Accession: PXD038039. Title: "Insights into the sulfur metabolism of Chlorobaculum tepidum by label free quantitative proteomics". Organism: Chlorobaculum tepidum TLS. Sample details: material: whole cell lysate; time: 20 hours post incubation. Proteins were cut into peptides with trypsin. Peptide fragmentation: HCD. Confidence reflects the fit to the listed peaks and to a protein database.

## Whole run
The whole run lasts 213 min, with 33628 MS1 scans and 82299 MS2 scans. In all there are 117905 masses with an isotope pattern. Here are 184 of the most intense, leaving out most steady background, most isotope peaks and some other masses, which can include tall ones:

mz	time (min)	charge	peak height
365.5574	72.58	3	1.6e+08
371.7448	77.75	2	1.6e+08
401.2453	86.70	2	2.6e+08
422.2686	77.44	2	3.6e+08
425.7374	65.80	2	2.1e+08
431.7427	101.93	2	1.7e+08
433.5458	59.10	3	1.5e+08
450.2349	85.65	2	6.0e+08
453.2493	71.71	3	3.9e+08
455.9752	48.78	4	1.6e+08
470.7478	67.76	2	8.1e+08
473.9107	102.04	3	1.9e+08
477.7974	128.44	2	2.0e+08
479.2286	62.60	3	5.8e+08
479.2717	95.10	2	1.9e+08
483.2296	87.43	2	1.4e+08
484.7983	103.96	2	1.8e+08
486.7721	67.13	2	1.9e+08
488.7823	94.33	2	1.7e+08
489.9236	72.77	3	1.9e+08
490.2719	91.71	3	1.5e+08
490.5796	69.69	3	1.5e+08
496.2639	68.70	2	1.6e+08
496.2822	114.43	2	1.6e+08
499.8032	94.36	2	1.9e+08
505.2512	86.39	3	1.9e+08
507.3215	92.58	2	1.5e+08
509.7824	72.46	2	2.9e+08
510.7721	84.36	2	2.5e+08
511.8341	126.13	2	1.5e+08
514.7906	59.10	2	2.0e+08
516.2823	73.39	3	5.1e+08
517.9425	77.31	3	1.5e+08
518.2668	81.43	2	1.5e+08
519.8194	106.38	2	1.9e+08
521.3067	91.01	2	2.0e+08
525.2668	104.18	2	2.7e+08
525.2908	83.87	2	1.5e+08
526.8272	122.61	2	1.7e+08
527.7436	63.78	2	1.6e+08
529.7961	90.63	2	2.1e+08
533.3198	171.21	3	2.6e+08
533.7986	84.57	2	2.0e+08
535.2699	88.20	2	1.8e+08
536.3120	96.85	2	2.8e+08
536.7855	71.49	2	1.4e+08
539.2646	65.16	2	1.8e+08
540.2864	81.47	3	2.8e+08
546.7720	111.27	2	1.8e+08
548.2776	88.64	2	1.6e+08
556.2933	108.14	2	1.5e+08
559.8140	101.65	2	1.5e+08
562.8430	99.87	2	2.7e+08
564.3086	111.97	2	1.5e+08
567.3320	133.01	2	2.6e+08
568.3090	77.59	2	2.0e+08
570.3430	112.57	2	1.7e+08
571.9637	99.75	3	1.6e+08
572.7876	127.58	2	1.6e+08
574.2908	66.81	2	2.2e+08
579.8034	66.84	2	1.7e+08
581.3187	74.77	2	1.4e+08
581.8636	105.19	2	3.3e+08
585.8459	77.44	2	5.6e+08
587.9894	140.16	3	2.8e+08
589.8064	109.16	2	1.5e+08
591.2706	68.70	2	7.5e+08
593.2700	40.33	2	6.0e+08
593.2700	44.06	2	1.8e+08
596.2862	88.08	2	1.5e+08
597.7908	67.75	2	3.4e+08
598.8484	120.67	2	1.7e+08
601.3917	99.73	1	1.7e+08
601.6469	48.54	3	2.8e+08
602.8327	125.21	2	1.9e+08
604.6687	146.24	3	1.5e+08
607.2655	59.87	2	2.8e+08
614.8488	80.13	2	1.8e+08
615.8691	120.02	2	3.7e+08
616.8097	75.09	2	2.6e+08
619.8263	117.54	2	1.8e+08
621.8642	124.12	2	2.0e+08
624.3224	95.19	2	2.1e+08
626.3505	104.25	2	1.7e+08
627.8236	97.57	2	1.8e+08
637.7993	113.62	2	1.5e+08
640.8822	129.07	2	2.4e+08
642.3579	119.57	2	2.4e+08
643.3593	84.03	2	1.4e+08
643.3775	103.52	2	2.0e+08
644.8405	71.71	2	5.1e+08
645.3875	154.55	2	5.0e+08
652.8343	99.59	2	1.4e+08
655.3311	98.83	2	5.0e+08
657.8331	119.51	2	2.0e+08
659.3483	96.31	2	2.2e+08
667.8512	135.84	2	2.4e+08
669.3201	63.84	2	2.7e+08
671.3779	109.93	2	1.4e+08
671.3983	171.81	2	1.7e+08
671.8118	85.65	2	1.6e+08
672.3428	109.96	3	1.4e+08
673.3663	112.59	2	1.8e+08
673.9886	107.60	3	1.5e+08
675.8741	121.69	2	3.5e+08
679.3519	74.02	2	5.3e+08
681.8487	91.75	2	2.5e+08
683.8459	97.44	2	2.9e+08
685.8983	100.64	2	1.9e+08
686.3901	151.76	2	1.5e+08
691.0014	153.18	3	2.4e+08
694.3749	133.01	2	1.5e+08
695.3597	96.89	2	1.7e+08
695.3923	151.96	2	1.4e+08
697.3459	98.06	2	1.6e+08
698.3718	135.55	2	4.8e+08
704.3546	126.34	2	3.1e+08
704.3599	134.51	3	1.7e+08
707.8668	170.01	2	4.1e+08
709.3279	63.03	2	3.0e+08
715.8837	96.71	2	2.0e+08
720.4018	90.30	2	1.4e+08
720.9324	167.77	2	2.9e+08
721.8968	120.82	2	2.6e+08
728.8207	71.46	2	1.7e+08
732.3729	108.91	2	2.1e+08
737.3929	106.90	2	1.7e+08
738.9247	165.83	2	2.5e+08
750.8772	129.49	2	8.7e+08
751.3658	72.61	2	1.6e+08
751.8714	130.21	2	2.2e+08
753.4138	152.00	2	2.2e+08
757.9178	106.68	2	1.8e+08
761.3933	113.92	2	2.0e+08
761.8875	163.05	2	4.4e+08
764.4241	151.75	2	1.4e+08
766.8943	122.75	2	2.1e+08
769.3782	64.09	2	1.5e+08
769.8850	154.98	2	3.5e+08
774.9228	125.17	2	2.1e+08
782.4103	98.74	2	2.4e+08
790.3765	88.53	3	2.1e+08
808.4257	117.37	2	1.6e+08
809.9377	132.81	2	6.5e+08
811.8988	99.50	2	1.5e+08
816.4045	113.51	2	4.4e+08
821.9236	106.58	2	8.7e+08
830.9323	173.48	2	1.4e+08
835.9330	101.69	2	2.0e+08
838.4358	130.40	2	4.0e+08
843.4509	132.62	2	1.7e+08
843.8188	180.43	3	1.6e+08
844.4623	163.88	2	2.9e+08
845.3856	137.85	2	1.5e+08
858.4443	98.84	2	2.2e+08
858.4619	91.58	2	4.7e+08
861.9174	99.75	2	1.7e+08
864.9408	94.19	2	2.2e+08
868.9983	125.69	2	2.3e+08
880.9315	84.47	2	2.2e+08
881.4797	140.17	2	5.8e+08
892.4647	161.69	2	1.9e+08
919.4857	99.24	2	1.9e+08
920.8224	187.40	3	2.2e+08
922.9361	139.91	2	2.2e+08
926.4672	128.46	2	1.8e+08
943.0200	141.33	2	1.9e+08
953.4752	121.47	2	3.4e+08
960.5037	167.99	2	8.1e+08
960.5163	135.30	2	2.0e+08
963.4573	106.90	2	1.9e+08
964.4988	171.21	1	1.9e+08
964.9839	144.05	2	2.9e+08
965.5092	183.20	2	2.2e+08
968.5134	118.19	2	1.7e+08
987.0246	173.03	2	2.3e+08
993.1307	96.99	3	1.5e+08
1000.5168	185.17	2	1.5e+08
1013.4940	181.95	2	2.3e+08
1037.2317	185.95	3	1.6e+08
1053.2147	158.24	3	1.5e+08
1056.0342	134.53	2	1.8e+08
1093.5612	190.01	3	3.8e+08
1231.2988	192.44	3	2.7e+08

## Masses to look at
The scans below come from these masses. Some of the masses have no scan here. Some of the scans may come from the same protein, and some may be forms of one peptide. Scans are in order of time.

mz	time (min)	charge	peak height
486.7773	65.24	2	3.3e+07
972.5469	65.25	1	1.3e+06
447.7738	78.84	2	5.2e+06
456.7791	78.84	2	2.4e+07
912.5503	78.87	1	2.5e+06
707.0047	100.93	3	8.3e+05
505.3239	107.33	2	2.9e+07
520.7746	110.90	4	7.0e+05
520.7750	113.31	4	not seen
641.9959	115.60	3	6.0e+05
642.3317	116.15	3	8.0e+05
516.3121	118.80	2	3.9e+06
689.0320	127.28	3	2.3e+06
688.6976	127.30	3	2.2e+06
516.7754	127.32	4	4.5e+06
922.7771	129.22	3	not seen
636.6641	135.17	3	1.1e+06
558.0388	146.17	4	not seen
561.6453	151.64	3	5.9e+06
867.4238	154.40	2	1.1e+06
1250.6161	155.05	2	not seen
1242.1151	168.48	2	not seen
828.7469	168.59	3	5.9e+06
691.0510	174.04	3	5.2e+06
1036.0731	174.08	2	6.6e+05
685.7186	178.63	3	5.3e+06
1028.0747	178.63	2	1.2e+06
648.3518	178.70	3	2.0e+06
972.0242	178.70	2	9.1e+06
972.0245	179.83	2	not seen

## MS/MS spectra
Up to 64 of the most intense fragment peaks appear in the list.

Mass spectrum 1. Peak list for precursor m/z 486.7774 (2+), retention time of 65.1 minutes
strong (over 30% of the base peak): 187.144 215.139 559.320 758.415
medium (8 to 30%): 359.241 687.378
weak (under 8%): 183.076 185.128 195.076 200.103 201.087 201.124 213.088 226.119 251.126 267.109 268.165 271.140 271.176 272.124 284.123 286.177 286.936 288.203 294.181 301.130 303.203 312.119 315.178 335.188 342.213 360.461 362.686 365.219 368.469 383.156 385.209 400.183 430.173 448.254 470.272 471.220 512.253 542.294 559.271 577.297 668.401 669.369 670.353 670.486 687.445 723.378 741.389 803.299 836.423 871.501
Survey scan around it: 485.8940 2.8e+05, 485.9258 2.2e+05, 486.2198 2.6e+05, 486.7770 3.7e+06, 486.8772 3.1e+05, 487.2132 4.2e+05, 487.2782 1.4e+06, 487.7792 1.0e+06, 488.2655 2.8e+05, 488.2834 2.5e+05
Labelled peaks:
288.20	y2 +LR
359.24	y3 +A
559.32	y5 +AE
687.38	y6 +Q
758.42	y7 +A
871.50	y8 +L
215.14	b2 +TL
286.18	b3 +A
271.18	y2-NH3
342.21	y3-NH3
470.27	y4-H2O
542.29	y5-NH3
669.37	y6-H2O
670.35	y6-NH3
335.19	y6-H2O 2+
741.39	y7-NH3
268.17	b3-H2O
187.14	a2
183.08	int(AE-H2O)
185.13	int(LA)
200.10	int(AQ)
201.09	int(AE)
271.14	int(AQA)
272.12	int(AEA)
385.21	int(AEAL)
400.18	int(AQAE)
Rank 1: TLAQAEALR 0.99

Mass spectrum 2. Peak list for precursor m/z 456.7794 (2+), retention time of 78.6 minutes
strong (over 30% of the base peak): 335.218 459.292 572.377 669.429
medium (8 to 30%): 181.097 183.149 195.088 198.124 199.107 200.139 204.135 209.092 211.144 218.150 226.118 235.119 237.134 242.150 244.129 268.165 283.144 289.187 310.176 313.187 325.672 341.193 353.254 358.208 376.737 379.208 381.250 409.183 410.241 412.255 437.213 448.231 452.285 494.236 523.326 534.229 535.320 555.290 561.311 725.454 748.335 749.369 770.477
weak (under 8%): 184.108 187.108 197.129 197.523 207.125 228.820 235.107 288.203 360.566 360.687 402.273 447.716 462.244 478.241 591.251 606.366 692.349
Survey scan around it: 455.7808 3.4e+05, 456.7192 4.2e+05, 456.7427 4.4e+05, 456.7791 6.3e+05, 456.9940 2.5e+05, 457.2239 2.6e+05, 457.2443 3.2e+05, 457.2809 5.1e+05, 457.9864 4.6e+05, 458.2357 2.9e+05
Labelled peaks:
218.15	y2 +AK
289.19	y3 +A
402.27	y4 +L
459.29	y5 +G
572.38	y6 +L
669.43	y7 +P
335.22	y7 2+
770.48	y8 +T
244.13	b3 +AAT
200.14	y2-H2O
376.74	y8-H2O 2+
412.26	y9-H2O 2+
226.12	b3-H2O
606.37	b7-H2O
242.15	int(GLA)
268.17	int(PLG)
313.19	int(GLAA)
381.25	int(PLGL)
452.29	int(PLGLA)
523.33	int(PLGLAA)
Rank 1: AATPLGLAAK 0.99
Probably mixed in: DKPHVNIGTIGHVDHGK (4+, m/z 456.74): y2 204.14, y3 341.19, b4 478.24, y5 555.29, y6 692.35, y7 749.37

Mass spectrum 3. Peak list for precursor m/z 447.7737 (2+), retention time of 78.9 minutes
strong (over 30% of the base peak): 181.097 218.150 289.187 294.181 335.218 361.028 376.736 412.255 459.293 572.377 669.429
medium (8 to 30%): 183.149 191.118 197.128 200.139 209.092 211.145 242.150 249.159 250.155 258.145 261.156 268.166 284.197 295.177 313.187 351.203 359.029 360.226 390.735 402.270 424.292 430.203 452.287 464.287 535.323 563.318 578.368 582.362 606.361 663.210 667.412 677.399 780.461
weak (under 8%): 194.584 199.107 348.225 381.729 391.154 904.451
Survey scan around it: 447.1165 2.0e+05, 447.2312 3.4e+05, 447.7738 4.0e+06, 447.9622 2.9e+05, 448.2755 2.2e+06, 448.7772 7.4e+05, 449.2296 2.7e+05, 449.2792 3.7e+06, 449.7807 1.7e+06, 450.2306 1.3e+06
Against scan 2, this peptide measures about 18.01 Da lighter. Shared peaks include that scan's y2, y3, y4, y5, y6, y7 and y7 2+.
Labelled peaks:
218.15	y2 +AK
289.19	y3 +A
402.27	y4 +L
459.29	y5 +G
572.38	y6 +L
669.43	y7 +P
335.22	y7 2+
376.74	y8 2+ +T(-18.01)
412.26	y9 2+ +A
606.36	b7
677.40	b8 +A
200.14	y2-H2O
578.37	a7
181.10	int(T(-18.01)P)
183.15	int(PL-CO)
211.15	int(PL)
242.15	int(GLA)
268.17	int(PLG)
284.20	int(LGL)
294.18	int(T(-18.01)PL)
313.19	int(GLAA)
351.20	int(T(-18.01)PLG)
452.29	int(PLGLA)
Rank 1: AAT(-18.01)PLGLAAK 0.90

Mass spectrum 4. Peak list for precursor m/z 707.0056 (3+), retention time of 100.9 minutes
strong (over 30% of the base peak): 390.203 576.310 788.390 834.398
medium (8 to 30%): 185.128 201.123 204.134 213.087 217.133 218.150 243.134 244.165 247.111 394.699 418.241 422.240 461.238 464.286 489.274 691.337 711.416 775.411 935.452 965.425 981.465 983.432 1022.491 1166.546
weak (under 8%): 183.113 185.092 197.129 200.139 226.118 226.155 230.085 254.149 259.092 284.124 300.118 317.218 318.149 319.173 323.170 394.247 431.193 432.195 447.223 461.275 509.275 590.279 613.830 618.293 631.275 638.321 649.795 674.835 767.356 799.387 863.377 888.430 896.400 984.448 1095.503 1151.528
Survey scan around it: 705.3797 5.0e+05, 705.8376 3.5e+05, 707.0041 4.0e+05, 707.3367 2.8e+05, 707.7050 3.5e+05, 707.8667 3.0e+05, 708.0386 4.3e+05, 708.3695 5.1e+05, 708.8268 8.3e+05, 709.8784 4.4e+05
Labelled peaks:
319.17	y3 +SGR
418.24	y4 +V
489.27	y5 +A
576.31	y6 +S
691.34	y7 +D
788.39	y8 +P
394.70	y8 2+
935.45	y9 +F
1022.49	y10 +S
1151.53	y11 +E
201.12	b2 +TV
183.11	b2-H2O
226.12	int(PAG)
254.15	int(GPV)
300.12	int(PDS)
323.17	int(PAGP)
422.24	int(PAGPV)
509.28	int(PAGPVS)
Rank 1: TVPAGPVSEEESFPDSAVSGR as its M+1 isotope 0.99

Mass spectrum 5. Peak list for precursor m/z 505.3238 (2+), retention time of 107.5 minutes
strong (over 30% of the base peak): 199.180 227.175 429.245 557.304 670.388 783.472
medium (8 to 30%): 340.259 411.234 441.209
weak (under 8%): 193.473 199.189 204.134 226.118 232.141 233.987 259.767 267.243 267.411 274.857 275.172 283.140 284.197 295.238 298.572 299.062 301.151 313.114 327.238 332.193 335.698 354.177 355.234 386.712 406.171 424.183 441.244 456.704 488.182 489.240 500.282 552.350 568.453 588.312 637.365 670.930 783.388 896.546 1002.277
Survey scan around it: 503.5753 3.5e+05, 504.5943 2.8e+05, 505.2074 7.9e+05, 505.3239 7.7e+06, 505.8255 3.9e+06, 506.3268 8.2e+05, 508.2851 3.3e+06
Labelled peaks:
204.13	y2 +GK
275.17	y3 +A
332.19	y4 +G
429.25	y5 +P
500.28	y6 +A
557.30	y7 +G
670.39	y8 +L
335.70	y8 2+
783.47	y9 +L
227.18	b2 +II
340.26	b3 +L
199.18	a2
226.12	int(GAP)
283.14	int(GAPG)
284.20	int(LLG)
355.23	int(LLGA)
Rank 1: IILLGAPGAGK 0.99

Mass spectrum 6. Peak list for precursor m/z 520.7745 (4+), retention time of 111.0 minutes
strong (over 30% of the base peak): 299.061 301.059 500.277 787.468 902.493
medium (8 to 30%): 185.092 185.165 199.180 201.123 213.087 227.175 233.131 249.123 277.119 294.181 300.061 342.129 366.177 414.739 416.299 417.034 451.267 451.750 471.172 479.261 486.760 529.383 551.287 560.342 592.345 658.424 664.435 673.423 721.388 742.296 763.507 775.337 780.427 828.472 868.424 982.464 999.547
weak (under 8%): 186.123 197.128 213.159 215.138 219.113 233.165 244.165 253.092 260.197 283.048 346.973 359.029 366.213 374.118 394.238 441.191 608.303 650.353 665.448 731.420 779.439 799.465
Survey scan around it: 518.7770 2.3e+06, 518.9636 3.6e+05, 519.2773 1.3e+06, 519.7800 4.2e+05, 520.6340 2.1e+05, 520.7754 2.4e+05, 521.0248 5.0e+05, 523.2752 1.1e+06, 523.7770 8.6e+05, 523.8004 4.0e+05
Labelled peaks:
416.30	y3 +IKR
529.38	y4 +I
658.42	y5 +E
787.47	y6 +E
394.24	y6 2+
902.49	y7 +D
451.75	y7 2+
999.55	y8 +P
500.28	y8 2+
366.18	b3 +IDH
479.26	b4 +I
592.35	b5 +I
721.39	b6 +E
868.42	b7 +M(+15.99)
982.46	b8 +N
201.12	a2
451.27	a4
342.13	int(PDE)
374.12	int(DEE)
471.17	int(PDEE)
Rank 1: IDHIIEM(+15.99)NVPDEEIIKR 0.99

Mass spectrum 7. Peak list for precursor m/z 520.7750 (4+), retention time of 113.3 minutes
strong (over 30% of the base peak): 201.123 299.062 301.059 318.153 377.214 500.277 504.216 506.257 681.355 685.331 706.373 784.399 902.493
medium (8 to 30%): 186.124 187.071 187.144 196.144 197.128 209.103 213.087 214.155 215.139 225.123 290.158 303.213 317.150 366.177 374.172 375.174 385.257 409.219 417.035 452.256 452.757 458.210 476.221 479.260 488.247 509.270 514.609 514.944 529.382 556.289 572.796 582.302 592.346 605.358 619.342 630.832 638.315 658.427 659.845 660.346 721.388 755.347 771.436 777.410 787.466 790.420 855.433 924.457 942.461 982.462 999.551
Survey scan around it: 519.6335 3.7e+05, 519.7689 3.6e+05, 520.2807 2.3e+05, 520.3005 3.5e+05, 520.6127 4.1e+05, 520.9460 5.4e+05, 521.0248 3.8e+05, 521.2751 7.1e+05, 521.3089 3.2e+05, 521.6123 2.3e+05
Same precursor as scan 6, but 2 min later. Shared peaks include scan 6's b6, b8, y4, y5, y6, y7, y8 and y8 2+.
Labelled peaks:
303.21	y2 +KR
529.38	y4 +II
658.43	y5 +E
787.47	y6 +E
902.49	y7 +D
999.55	y8 +P
500.28	y8 2+
366.18	b3 +IDH
479.26	b4 +I
592.35	b5 +I
721.39	b6 +E
982.46	b8 +M(+15.99)N
201.12	a2
Rank 1: IDHIIEM(+15.99)NVPDEEIIKR 0.99
Probably mixed in: SLAHFEVASLETTR (3+, m/z 520.94): y3 377.21, b4 409.22, y4 506.26, b5 556.29, y5 619.34, b6 685.33, y6 706.37, y7 777.41, b7 784.40, b8 855.43, b9 942.46

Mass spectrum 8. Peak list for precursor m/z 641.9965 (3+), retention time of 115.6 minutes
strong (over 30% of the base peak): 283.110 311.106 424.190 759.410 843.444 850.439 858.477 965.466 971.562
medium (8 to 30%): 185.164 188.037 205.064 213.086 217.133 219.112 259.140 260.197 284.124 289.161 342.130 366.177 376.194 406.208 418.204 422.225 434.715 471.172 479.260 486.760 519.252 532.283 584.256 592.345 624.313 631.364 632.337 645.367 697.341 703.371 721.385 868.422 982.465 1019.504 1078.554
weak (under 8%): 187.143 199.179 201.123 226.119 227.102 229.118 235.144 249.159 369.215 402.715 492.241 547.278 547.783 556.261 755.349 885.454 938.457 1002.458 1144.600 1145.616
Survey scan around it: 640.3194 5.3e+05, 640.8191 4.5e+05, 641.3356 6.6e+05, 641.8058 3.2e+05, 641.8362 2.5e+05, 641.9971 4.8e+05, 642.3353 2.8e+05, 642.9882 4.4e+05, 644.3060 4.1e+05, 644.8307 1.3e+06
Against scan 6, the neutral mass is about 156.10 Da lighter. The peaks in common include that scan's b3, b4, b5, b6, b7 and b8. Shifted by that mass, divided by the ion's charge: scan 6's y3 to 260.20 (y2 here), y6 to 631.36 (y5 here), y8 to 843.44 (y7 here), y8 2+ to 422.23 (y7 2+ here).
Labelled peaks:
260.20	y2 +IK
187.14	y3 2+ +I
631.36	y5 +EE
843.44	y7 +PD
422.23	y7 2+
229.12	b2 +ID
366.18	b3 +H
479.26	b4 +I
592.35	b5 +I
721.39	b6 +E
868.42	b7 +M(+15.99)
434.72	b7 2+
982.47	b8 +N
703.37	b6-H2O
201.12	a2
342.13	int(PDE)
471.17	int(PDEE)
584.26	int(PDEEI)
697.34	int(PDEEII)
Rank 1: IDHIIEM(+15.99)NVPDEEIIK 0.99
Probably mixed in: M(+15.99)YLVNLGVSGGR (2+, m/z 641.34): y3 289.16, b2 311.11, y4 376.19, b3 424.19, y6 532.28, y7 645.37, y8 759.41, y9 858.48, y10 971.56

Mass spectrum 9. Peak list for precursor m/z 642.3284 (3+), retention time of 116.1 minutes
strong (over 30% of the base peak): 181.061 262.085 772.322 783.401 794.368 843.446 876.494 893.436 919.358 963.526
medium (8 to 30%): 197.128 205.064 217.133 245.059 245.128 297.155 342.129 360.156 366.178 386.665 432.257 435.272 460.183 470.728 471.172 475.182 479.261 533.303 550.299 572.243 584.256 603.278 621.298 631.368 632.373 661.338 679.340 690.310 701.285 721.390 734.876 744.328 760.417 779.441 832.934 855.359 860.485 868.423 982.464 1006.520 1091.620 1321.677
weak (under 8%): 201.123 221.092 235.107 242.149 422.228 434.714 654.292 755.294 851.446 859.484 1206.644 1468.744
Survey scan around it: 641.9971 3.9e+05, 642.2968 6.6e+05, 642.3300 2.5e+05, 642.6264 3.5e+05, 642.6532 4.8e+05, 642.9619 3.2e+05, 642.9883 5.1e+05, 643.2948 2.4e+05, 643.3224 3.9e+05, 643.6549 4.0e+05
Labelled peaks:
631.37	y5
843.45	y7 +PD
422.23	y7 2+
366.18	b3 +IDH
479.26	b4 +I
721.39	b6 +IE
868.42	b7 +M(+15.99)
434.71	b7 2+
982.46	b8 +N
201.12	a2
632.37	y5 isotope
Rank 1: IDHIIEM(+15.99)NVPDEEIIK as its M+1 isotope 0.80

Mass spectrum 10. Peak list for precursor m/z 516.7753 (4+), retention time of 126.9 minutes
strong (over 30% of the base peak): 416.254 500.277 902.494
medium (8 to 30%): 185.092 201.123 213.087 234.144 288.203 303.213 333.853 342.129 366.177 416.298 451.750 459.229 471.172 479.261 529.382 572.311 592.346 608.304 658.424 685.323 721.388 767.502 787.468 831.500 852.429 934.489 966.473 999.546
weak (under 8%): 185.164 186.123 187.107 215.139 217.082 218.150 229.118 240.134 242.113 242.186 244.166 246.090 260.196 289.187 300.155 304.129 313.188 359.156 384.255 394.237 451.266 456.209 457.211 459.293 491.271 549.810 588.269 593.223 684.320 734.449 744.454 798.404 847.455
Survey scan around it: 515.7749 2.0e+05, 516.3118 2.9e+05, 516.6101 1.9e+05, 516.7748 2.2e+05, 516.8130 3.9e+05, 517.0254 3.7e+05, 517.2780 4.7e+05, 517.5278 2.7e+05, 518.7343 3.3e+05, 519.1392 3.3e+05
Relative to scan 6, this peptide measures about 16.00 Da lighter. Shared peaks include that scan's y4, y5, y6, y6 2+, y7, y7 2+, y8 and y8 2+. Moved by the same mass: that scan's b7 to 852.43, b8 to 966.47.
Labelled peaks:
303.21	y2 +KR
416.30	y3 +I
529.38	y4 +I
658.42	y5 +E
787.47	y6 +E
394.24	y6 2+
902.49	y7 +D
451.75	y7 2+
999.55	y8 +P
500.28	y8 2+
333.85	y8 3+
549.81	y9 2+ +V
229.12	b2 +ID
366.18	b3 +H
479.26	b4 +I
240.13	b4 2+
592.35	b5 +I
721.39	b6 +E
852.43	b7 +M
966.47	b8 +N
491.27	y8-H2O 2+
201.12	a2
451.27	a4
185.09	int(PD-CO)
213.09	int(PD)
242.19	int(IK)
246.09	int(MN)
342.13	int(PDE)
471.17	int(PDEE)
Rank 1: IDHIIEMNVPDEEIIKR 0.99

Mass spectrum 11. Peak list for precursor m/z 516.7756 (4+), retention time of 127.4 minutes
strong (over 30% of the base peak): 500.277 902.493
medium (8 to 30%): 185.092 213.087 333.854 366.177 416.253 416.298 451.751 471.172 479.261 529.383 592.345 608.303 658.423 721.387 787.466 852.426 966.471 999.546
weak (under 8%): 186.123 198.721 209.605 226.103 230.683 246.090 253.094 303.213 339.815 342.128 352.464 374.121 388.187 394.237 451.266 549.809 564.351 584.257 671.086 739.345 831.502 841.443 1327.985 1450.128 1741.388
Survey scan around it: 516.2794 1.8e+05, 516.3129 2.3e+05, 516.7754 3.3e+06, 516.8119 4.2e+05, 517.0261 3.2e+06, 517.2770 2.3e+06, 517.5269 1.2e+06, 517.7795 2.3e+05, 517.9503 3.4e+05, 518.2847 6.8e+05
Same precursor as scan 10. Shared peaks include that scan's y6, y6 2+, y7, y7 2+, y8, y8 2+, y8 3+ and y9 2+.
Labelled peaks:
303.21	y2 +KR
416.30	y3 +I
529.38	y4 +I
658.42	y5 +E
787.47	y6 +E
394.24	y6 2+
902.49	y7 +D
451.75	y7 2+
999.55	y8 +P
500.28	y8 2+
333.85	y8 3+
549.81	y9 2+ +V
366.18	b3 +IDH
479.26	b4 +I
592.35	b5 +I
721.39	b6 +E
852.43	b7 +M
966.47	b8 +N
841.44	y14-NH3 2+
451.27	a4
564.35	a5
185.09	int(PD-CO)
213.09	int(PD)
246.09	int(MN)
253.09	int(DH)
342.13	int(PDE)
374.12	int(DEE)
471.17	int(PDEE)
584.26	int(PDEEI)
Rank 1: IDHIIEMNVPDEEIIKR 0.99

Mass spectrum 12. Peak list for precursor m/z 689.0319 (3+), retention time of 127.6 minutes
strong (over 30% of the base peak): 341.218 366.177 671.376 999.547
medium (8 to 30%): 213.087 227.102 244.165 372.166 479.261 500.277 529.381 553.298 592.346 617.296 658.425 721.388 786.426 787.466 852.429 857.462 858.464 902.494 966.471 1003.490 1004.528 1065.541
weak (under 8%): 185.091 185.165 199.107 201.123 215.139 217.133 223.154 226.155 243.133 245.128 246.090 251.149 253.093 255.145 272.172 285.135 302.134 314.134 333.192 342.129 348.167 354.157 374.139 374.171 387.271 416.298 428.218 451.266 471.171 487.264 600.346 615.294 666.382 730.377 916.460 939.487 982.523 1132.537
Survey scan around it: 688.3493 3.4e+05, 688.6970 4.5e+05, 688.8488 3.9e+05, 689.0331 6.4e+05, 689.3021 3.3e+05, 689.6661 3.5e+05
Labelled peaks:
416.30	y3 +IKR
529.38	y4 +I
658.43	y5 +E
787.47	y6 +E
902.49	y7 +D
999.55	y8 +P
500.28	y8 2+
366.18	b3 +IDH
479.26	b4 +I
592.35	b5 +I
721.39	b6 +E
852.43	b7 +M
966.47	b8 +N
1065.54	b9 +V
982.52	y8-NH3
348.17	b3-H2O
201.12	a2
451.27	a4
185.09	int(PD-CO)
213.09	int(PD)
215.14	int(IE-CO)
223.15	int(HI-CO)
243.13	int(IE)
246.09	int(MN)
251.15	int(HI)
253.09	int(DH)
342.13	int(PDE)
471.17	int(PDEE)
Rank 1: IDHIIEMNVPDEEIIKR as its M+1 isotope 0.99

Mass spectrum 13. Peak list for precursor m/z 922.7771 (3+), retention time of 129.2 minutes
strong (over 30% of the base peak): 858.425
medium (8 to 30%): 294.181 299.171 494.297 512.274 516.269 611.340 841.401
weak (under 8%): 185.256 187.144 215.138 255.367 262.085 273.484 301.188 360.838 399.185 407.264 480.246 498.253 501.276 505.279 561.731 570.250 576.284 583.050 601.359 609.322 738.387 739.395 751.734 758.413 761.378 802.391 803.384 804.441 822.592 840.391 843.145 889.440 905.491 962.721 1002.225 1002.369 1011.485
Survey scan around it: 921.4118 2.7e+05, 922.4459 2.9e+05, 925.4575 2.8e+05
Labelled peaks: -
Rank 1: none found

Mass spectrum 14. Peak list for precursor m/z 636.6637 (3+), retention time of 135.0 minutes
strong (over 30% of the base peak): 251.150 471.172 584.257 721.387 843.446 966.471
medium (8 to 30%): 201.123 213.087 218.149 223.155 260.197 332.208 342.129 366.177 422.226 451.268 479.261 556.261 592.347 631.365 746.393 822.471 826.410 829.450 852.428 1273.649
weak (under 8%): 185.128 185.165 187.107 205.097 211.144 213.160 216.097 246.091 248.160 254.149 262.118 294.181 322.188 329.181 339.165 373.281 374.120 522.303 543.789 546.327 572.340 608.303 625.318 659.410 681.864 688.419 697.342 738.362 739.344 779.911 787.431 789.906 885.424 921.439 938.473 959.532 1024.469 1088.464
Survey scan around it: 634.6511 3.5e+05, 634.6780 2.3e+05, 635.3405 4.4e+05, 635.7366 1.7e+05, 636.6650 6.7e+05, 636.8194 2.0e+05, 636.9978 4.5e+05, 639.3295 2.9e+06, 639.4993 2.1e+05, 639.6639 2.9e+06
Relative to scan 8, this peptide measures about 16.00 Da lighter. The peaks in common include scan 8's b3, b4, b5, b6, y2, y5, y7 and y7 2+. Moved by the same mass: that scan's b7 to 852.43, b8 to 966.47.
Labelled peaks:
260.20	y2 +IK
373.28	y3 +I
631.37	y5 +EE
746.39	y6 +D
843.45	y7 +P
422.23	y7 2+
366.18	b3 +IDH
479.26	b4 +I
592.35	b5 +I
721.39	b6 +E
852.43	b7 +M
966.47	b8 +N
201.12	a2
938.47	a8
213.09	int(PD)
246.09	int(MN)
342.13	int(PDE)
374.12	int(DEE)
471.17	int(PDEE)
584.26	int(PDEEI)
697.34	int(PDEEII)
Rank 1: IDHIIEMNVPDEEIIK 0.99
Probably mixed in: HLVTAIANEHYISQLAK (3+, m/z 636.68): y2 218.15, b2 251.15, b4 451.27, b5 522.30, y5 546.33, y6 659.41, y7 822.47, y8 959.53, y11 1273.65

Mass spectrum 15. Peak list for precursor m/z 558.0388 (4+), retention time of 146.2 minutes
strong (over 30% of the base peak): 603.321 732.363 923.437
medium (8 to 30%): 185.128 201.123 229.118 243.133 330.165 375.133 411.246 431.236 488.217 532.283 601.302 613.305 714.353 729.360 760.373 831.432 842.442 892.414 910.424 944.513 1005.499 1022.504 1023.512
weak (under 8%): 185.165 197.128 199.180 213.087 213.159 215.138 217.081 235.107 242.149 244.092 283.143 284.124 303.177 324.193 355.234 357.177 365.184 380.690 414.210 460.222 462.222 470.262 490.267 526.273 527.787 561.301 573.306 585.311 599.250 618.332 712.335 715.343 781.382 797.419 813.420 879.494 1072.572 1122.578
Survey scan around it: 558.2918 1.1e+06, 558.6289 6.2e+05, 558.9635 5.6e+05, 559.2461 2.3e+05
Labelled peaks:
411.25	y3 +HVR
526.27	y4 +D
613.31	y5 +S
760.37	y6 +F
380.69	y6 2+
923.44	y7 +Y
462.22	y7 2+
1022.50	y8 +V
185.13	b2 +AI
Rank 1: AIIETHLNDSLVYFSDHVR 0.90
Probably mixed in: MDQLIQLVEATQQR (3+, m/z 558.29): y2 303.18, b3 375.13, y3 431.24, b4 488.22, y4 532.28, b5 601.30, y5 603.32, b6 729.36, y6 732.36, y7 831.43, b7 842.44, y8 944.51, y9 1072.57

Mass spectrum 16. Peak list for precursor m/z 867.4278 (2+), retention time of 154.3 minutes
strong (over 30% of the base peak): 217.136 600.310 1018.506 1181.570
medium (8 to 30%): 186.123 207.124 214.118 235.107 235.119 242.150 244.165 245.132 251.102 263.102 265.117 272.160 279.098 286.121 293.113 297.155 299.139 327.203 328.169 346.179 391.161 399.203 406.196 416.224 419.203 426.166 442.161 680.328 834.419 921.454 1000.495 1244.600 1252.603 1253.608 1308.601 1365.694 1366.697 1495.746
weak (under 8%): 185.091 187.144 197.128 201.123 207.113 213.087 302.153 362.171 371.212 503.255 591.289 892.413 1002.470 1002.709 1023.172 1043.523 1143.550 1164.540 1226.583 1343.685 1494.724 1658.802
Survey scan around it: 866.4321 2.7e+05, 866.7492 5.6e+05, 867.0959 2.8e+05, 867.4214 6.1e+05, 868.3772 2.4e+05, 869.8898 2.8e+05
Labelled peaks: -
Rank 1: unidentified
Seems to contain ions of: LMTAVFDYYELAYPSPHPSPSGR (3+, m/z 866.75): b2 245.13, b3 346.18, y4 416.22, y5 503.26, y6 600.31, y8 834.42, y9 921.45, y10 1018.51, y11 1181.57, y12 1252.60, y13 1365.69, y14 1494.72

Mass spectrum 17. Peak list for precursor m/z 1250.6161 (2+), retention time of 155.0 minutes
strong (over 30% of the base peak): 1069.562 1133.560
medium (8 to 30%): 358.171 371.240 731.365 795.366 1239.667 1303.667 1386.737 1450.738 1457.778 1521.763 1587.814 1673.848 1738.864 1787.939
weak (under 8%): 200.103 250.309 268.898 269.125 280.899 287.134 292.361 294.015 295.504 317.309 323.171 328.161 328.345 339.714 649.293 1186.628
Labelled peaks:
795.37	y7
1133.56	y10 +PQI
1303.67	y12 +GI
1450.74	y13 +F
1521.76	y14 +A
287.13	b3 +GTQ
358.17	b4 +A
649.29	b6 +QY
371.24	y3-CH4SO
731.37	y7-CH4SO
1069.56	y10-CH4SO
1239.67	y12-CH4SO
1386.74	y13-CH4SO
1457.78	y14-CH4SO
1673.85	y16-CH4SO
269.13	b3-H2O
328.16	int(QAQ)
Rank 1: GTQAQYISEAFGIPQISTGDM(+15.99)LR as its M+1 isotope 0.90

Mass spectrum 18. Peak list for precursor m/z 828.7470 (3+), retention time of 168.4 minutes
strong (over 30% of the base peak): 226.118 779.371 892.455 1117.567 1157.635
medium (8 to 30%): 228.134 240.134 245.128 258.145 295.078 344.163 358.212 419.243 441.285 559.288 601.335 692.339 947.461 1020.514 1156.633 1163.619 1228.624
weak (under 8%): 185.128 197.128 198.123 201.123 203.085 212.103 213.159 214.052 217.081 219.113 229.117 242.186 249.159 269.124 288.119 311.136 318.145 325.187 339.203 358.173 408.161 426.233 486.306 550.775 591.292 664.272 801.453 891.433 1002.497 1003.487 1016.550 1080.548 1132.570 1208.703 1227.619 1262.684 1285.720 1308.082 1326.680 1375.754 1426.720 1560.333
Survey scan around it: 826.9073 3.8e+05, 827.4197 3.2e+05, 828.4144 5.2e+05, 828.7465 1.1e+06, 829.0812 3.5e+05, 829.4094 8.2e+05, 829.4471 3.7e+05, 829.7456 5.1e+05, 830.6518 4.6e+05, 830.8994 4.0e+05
Labelled peaks:
419.24	y3 +MLR
591.29	y5 +GD
692.34	y6 +T
779.37	y7 +S
892.46	y8 +I
1020.51	y9 +Q
1117.57	y10 +P
559.29	y10 2+
358.17	b4
1002.50	y9-H2O
1003.49	y9-NH3
550.78	y10-NH3 2+
269.12	b3-H2O
288.12	int(SEA)
339.20	int(IPQ)
426.23	int(PQIS)
Rank 1: GTQAQYISEAFGIPQISTGDMLR as its M+1 isotope 0.90

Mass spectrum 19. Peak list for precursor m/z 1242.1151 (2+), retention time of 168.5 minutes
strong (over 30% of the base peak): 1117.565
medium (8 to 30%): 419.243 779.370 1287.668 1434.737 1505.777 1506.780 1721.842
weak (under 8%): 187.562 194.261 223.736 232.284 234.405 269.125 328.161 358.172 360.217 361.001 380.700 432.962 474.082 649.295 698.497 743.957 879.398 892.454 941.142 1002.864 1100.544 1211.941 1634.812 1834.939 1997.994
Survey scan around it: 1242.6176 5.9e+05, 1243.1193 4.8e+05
Labelled peaks:
419.24	y3 +MLR
779.37	y7
892.45	y8 +I
1117.57	y10 +PQ
1287.67	y12 +GI
1434.74	y13 +F
1505.78	y14 +A
1634.81	y15 +E
1721.84	y16 +S
1834.94	y17 +I
1997.99	y18 +Y
358.17	b4
649.30	b6 +QY
1100.54	y10-NH3
269.13	b3-H2O
328.16	int(QAQ)
1506.78	y14 isotope
Rank 1: GTQAQYISEAFGIPQISTGDMLR 0.99

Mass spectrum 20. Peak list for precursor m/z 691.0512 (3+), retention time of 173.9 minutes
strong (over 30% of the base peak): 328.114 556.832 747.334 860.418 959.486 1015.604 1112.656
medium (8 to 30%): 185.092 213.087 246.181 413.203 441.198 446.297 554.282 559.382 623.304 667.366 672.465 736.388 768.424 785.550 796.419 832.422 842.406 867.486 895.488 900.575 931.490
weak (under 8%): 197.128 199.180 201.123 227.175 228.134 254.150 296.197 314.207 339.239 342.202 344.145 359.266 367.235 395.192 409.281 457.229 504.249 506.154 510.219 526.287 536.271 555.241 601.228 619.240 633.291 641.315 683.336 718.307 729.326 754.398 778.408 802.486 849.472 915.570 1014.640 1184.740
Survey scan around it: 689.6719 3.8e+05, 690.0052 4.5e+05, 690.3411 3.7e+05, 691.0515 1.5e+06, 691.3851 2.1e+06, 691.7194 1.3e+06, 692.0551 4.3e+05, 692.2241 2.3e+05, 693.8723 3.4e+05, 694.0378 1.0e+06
Labelled peaks:
246.18	y2 +VK
359.27	y3 +L
446.30	y4 +S
559.38	y5 +I
672.47	y6 +I
785.55	y7 +L
900.58	y8 +D
1015.60	y9 +D
1112.66	y10 +P
556.83	y10 2+
504.25	b4
633.29	b5 +E
747.33	b7 +GG
860.42	b8 +L
959.49	b9 +V
683.34	b7-CH4SO
729.33	b7-H2O
796.42	b8-CH4SO
842.41	b8-H2O
895.49	b9-CH4SO
832.42	a8
931.49	a9
185.09	int(PD-CO)
197.13	int(VP)
199.18	int(LI-CO)
201.12	int(IS)
213.09	int(PD)
227.18	int(LI)
228.13	int(GGL)
296.20	int(IIS-H2O)
314.21	int(IIS)
328.11	int(PDD)
342.20	int(DLI)
344.15	int(DDL)
367.24	int(GLVP)
441.20	int(PDDL)
457.23	int(DDLI)
554.28	int(PDDLI)
667.37	int(PDDLII)
Rank 1: KIM(+15.99)DEGGLVPDDLIISLVK 0.99

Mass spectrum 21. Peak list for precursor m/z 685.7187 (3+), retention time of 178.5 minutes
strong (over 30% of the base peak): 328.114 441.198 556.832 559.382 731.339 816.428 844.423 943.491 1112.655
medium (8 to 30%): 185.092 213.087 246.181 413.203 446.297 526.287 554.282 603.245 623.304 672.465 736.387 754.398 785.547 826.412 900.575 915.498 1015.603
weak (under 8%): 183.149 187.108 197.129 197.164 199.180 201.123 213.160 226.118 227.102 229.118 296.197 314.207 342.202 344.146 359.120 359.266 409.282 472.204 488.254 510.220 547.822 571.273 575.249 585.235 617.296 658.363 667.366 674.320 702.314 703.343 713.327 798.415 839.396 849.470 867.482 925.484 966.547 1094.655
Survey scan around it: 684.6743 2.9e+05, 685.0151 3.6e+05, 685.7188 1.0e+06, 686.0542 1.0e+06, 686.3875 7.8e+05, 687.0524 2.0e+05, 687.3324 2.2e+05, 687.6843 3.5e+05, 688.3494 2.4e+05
Against scan 20, this peptide measures about 16.00 Da lighter. Recurring here: scan 20's y4, y5, y6, y7, y8, y9, y10 and y10 2+. Shifted by that mass: scan 20's b4 to 488.25, b5 to 617.30, b7 to 731.34, b8 to 844.42, b9 to 943.49.
Labelled peaks:
246.18	y2 +VK
359.27	y3 +L
446.30	y4 +S
559.38	y5 +I
672.47	y6 +I
785.55	y7 +L
900.58	y8 +D
1015.60	y9 +D
1112.66	y10 +P
556.83	y10 2+
488.25	b4
617.30	b5 +E
674.32	b6 +G
731.34	b7 +G
844.42	b8 +L
943.49	b9 +V
1094.66	y10-H2O
547.82	y10-H2O 2+
713.33	b7-H2O
826.41	b8-H2O
925.48	b9-H2O
703.34	a7
816.43	a8
915.50	a9
185.09	int(PD-CO)
197.13	int(VP)
201.12	int(IS)
213.09	int(PD)
213.16	int(LV)
229.12	int(DL)
296.20	int(IIS-H2O)
314.21	int(IIS)
328.11	int(PDD)
342.20	int(DLI)
344.15	int(DDL)
359.12	int(DEGG)
441.20	int(PDDL)
554.28	int(PDDLI)
667.37	int(PDDLII)
Rank 1: KIMDEGGLVPDDLIISLVK 0.99

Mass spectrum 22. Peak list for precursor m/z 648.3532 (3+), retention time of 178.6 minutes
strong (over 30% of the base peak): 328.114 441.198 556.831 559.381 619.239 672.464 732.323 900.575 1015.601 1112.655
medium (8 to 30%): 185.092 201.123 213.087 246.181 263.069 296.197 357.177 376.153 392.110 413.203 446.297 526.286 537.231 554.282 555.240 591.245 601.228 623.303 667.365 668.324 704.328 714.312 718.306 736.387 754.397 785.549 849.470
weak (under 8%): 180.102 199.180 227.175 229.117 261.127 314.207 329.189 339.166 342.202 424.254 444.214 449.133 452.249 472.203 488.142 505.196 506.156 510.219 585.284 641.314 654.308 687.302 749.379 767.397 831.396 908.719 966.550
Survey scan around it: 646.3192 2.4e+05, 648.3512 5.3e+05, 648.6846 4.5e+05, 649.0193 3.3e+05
Against scan 20, the neutral mass is about 128.09 Da lighter. Shared peaks include that scan's y4, y5, y6, y7, y8, y9, y10 and y10 2+. Shifted by that mass: scan 20's b4 to 376.15 (b3 here), b5 to 505.20 (b4 here), b7 to 619.24 (b6 here), b8 to 732.32 (b7 here), b9 to 831.40 (b8 here).
Labelled peaks:
246.18	y2 +VK
446.30	y4 +SL
559.38	y5 +I
672.46	y6 +I
785.55	y7 +L
900.58	y8 +D
1015.60	y9 +D
1112.66	y10 +P
556.83	y10 2+
261.13	b2 +IM(+15.99)
376.15	b3 +D
505.20	b4 +E
619.24	b6 +GG
732.32	b7 +L
831.40	b8 +V
441.20	b4-CH4SO
555.24	b6-CH4SO
601.23	b6-H2O
668.32	b7-CH4SO
714.31	b7-H2O
767.40	b8-CH4SO
591.25	a6
704.33	a7
185.09	int(PD-CO)
199.18	int(LI-CO)
201.12	int(IS)
213.09	int(PD)
227.18	int(LI)
229.12	int(DL)
263.07	int(M(+15.99)D)
296.20	int(IIS-H2O)
314.21	int(IIS)
328.11	int(PDD)
342.20	int(DLI)
357.18	int(EGGL)
392.11	int(M(+15.99)DE)
449.13	int(M(+15.99)DEG)
554.28	int(PDDLI)
667.37	int(PDDLII)
Rank 1: IM(+15.99)DEGGLVPDDLIISLVK 0.99

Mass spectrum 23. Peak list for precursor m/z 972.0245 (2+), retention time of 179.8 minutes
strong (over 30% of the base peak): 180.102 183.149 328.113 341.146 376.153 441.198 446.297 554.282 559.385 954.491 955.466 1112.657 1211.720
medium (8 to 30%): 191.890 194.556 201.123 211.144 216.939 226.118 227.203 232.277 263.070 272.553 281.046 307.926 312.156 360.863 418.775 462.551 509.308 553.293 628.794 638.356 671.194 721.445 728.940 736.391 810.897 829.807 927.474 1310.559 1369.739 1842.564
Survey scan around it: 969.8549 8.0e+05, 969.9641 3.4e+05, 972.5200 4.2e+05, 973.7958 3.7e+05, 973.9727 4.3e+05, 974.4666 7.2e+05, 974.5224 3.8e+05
The same neutral mass as scan 22, at another charge. The peaks in common include scan 22's b3, y4, y5 and y10.
Labelled peaks:
446.30	y4
559.39	y5 +I
1112.66	y10
1211.72	y11 +V
376.15	b3 +IM(+15.99)D
312.16	b3-CH4SO
441.20	b4-CH4SO
Rank 1: IM(+15.99)DEGGLVPDDLIISLVK 0.90

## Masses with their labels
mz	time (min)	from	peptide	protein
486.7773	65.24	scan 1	TLAQAEALR	adk
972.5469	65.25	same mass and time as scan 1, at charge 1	TLAQAEALR	adk
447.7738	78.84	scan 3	AAT(-18.01)PLGLAAK	adk
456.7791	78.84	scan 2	AATPLGLAAK	adk
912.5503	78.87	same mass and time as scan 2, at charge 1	AATPLGLAAK	adk
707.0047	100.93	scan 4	TVPAGPVSEEESFPDSAVSGR as its M+1 isotope	DUF1997 domain-containing protein (Q8KAV0)
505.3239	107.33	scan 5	IILLGAPGAGK	adk
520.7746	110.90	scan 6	IDHIIEM(+15.99)NVPDEEIIKR	adk
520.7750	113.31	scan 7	IDHIIEM(+15.99)NVPDEEIIKR	adk
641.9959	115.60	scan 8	IDHIIEM(+15.99)NVPDEEIIK	adk
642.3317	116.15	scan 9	IDHIIEM(+15.99)NVPDEEIIK as its M+1 isotope (uncertain)	adk, if the peptide is right
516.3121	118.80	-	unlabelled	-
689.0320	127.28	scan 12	IDHIIEMNVPDEEIIKR as its M+1 isotope	adk
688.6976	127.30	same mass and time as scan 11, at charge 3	IDHIIEMNVPDEEIIKR	adk
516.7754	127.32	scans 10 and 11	IDHIIEMNVPDEEIIKR	adk
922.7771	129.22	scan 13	unlabelled	-
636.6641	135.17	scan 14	IDHIIEMNVPDEEIIK	adk
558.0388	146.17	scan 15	AIIETHLNDSLVYFSDHVR	DUF1997 domain-containing protein (Q8KAV0)
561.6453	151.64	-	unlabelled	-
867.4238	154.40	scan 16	unlabelled	-
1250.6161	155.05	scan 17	GTQAQYISEAFGIPQISTGDM(+15.99)LR as its M+1 isotope	adk
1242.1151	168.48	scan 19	GTQAQYISEAFGIPQISTGDMLR	adk
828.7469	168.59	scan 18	GTQAQYISEAFGIPQISTGDMLR as its M+1 isotope	adk
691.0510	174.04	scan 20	KIM(+15.99)DEGGLVPDDLIISLVK	adk
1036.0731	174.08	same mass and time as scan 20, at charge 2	KIM(+15.99)DEGGLVPDDLIISLVK	adk
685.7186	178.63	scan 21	KIMDEGGLVPDDLIISLVK	adk
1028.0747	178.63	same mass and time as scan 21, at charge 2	KIMDEGGLVPDDLIISLVK	adk
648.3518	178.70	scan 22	IM(+15.99)DEGGLVPDDLIISLVK	adk
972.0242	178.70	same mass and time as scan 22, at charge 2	IM(+15.99)DEGGLVPDDLIISLVK	adk
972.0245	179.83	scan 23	IM(+15.99)DEGGLVPDDLIISLVK	adk

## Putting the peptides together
- Scans 1, 2, 3, 5, 6, 7, 8, 10, 11, 12, 14, 17, 18, 19, 20, 21, 22 and 23: 8 peptides of Adenylate kinase (adk, Q8KD69). These scans cover residues 3-36, 41-69, 89-97 and 103-119 of its 218 residues. Scan 9 may belong here too.
- Scans 4 and 15: 2 peptides of DUF1997 domain-containing protein (CT2051, Q8KAV0). These scans cover residues 11-29 and 81-101 of its 208 residues.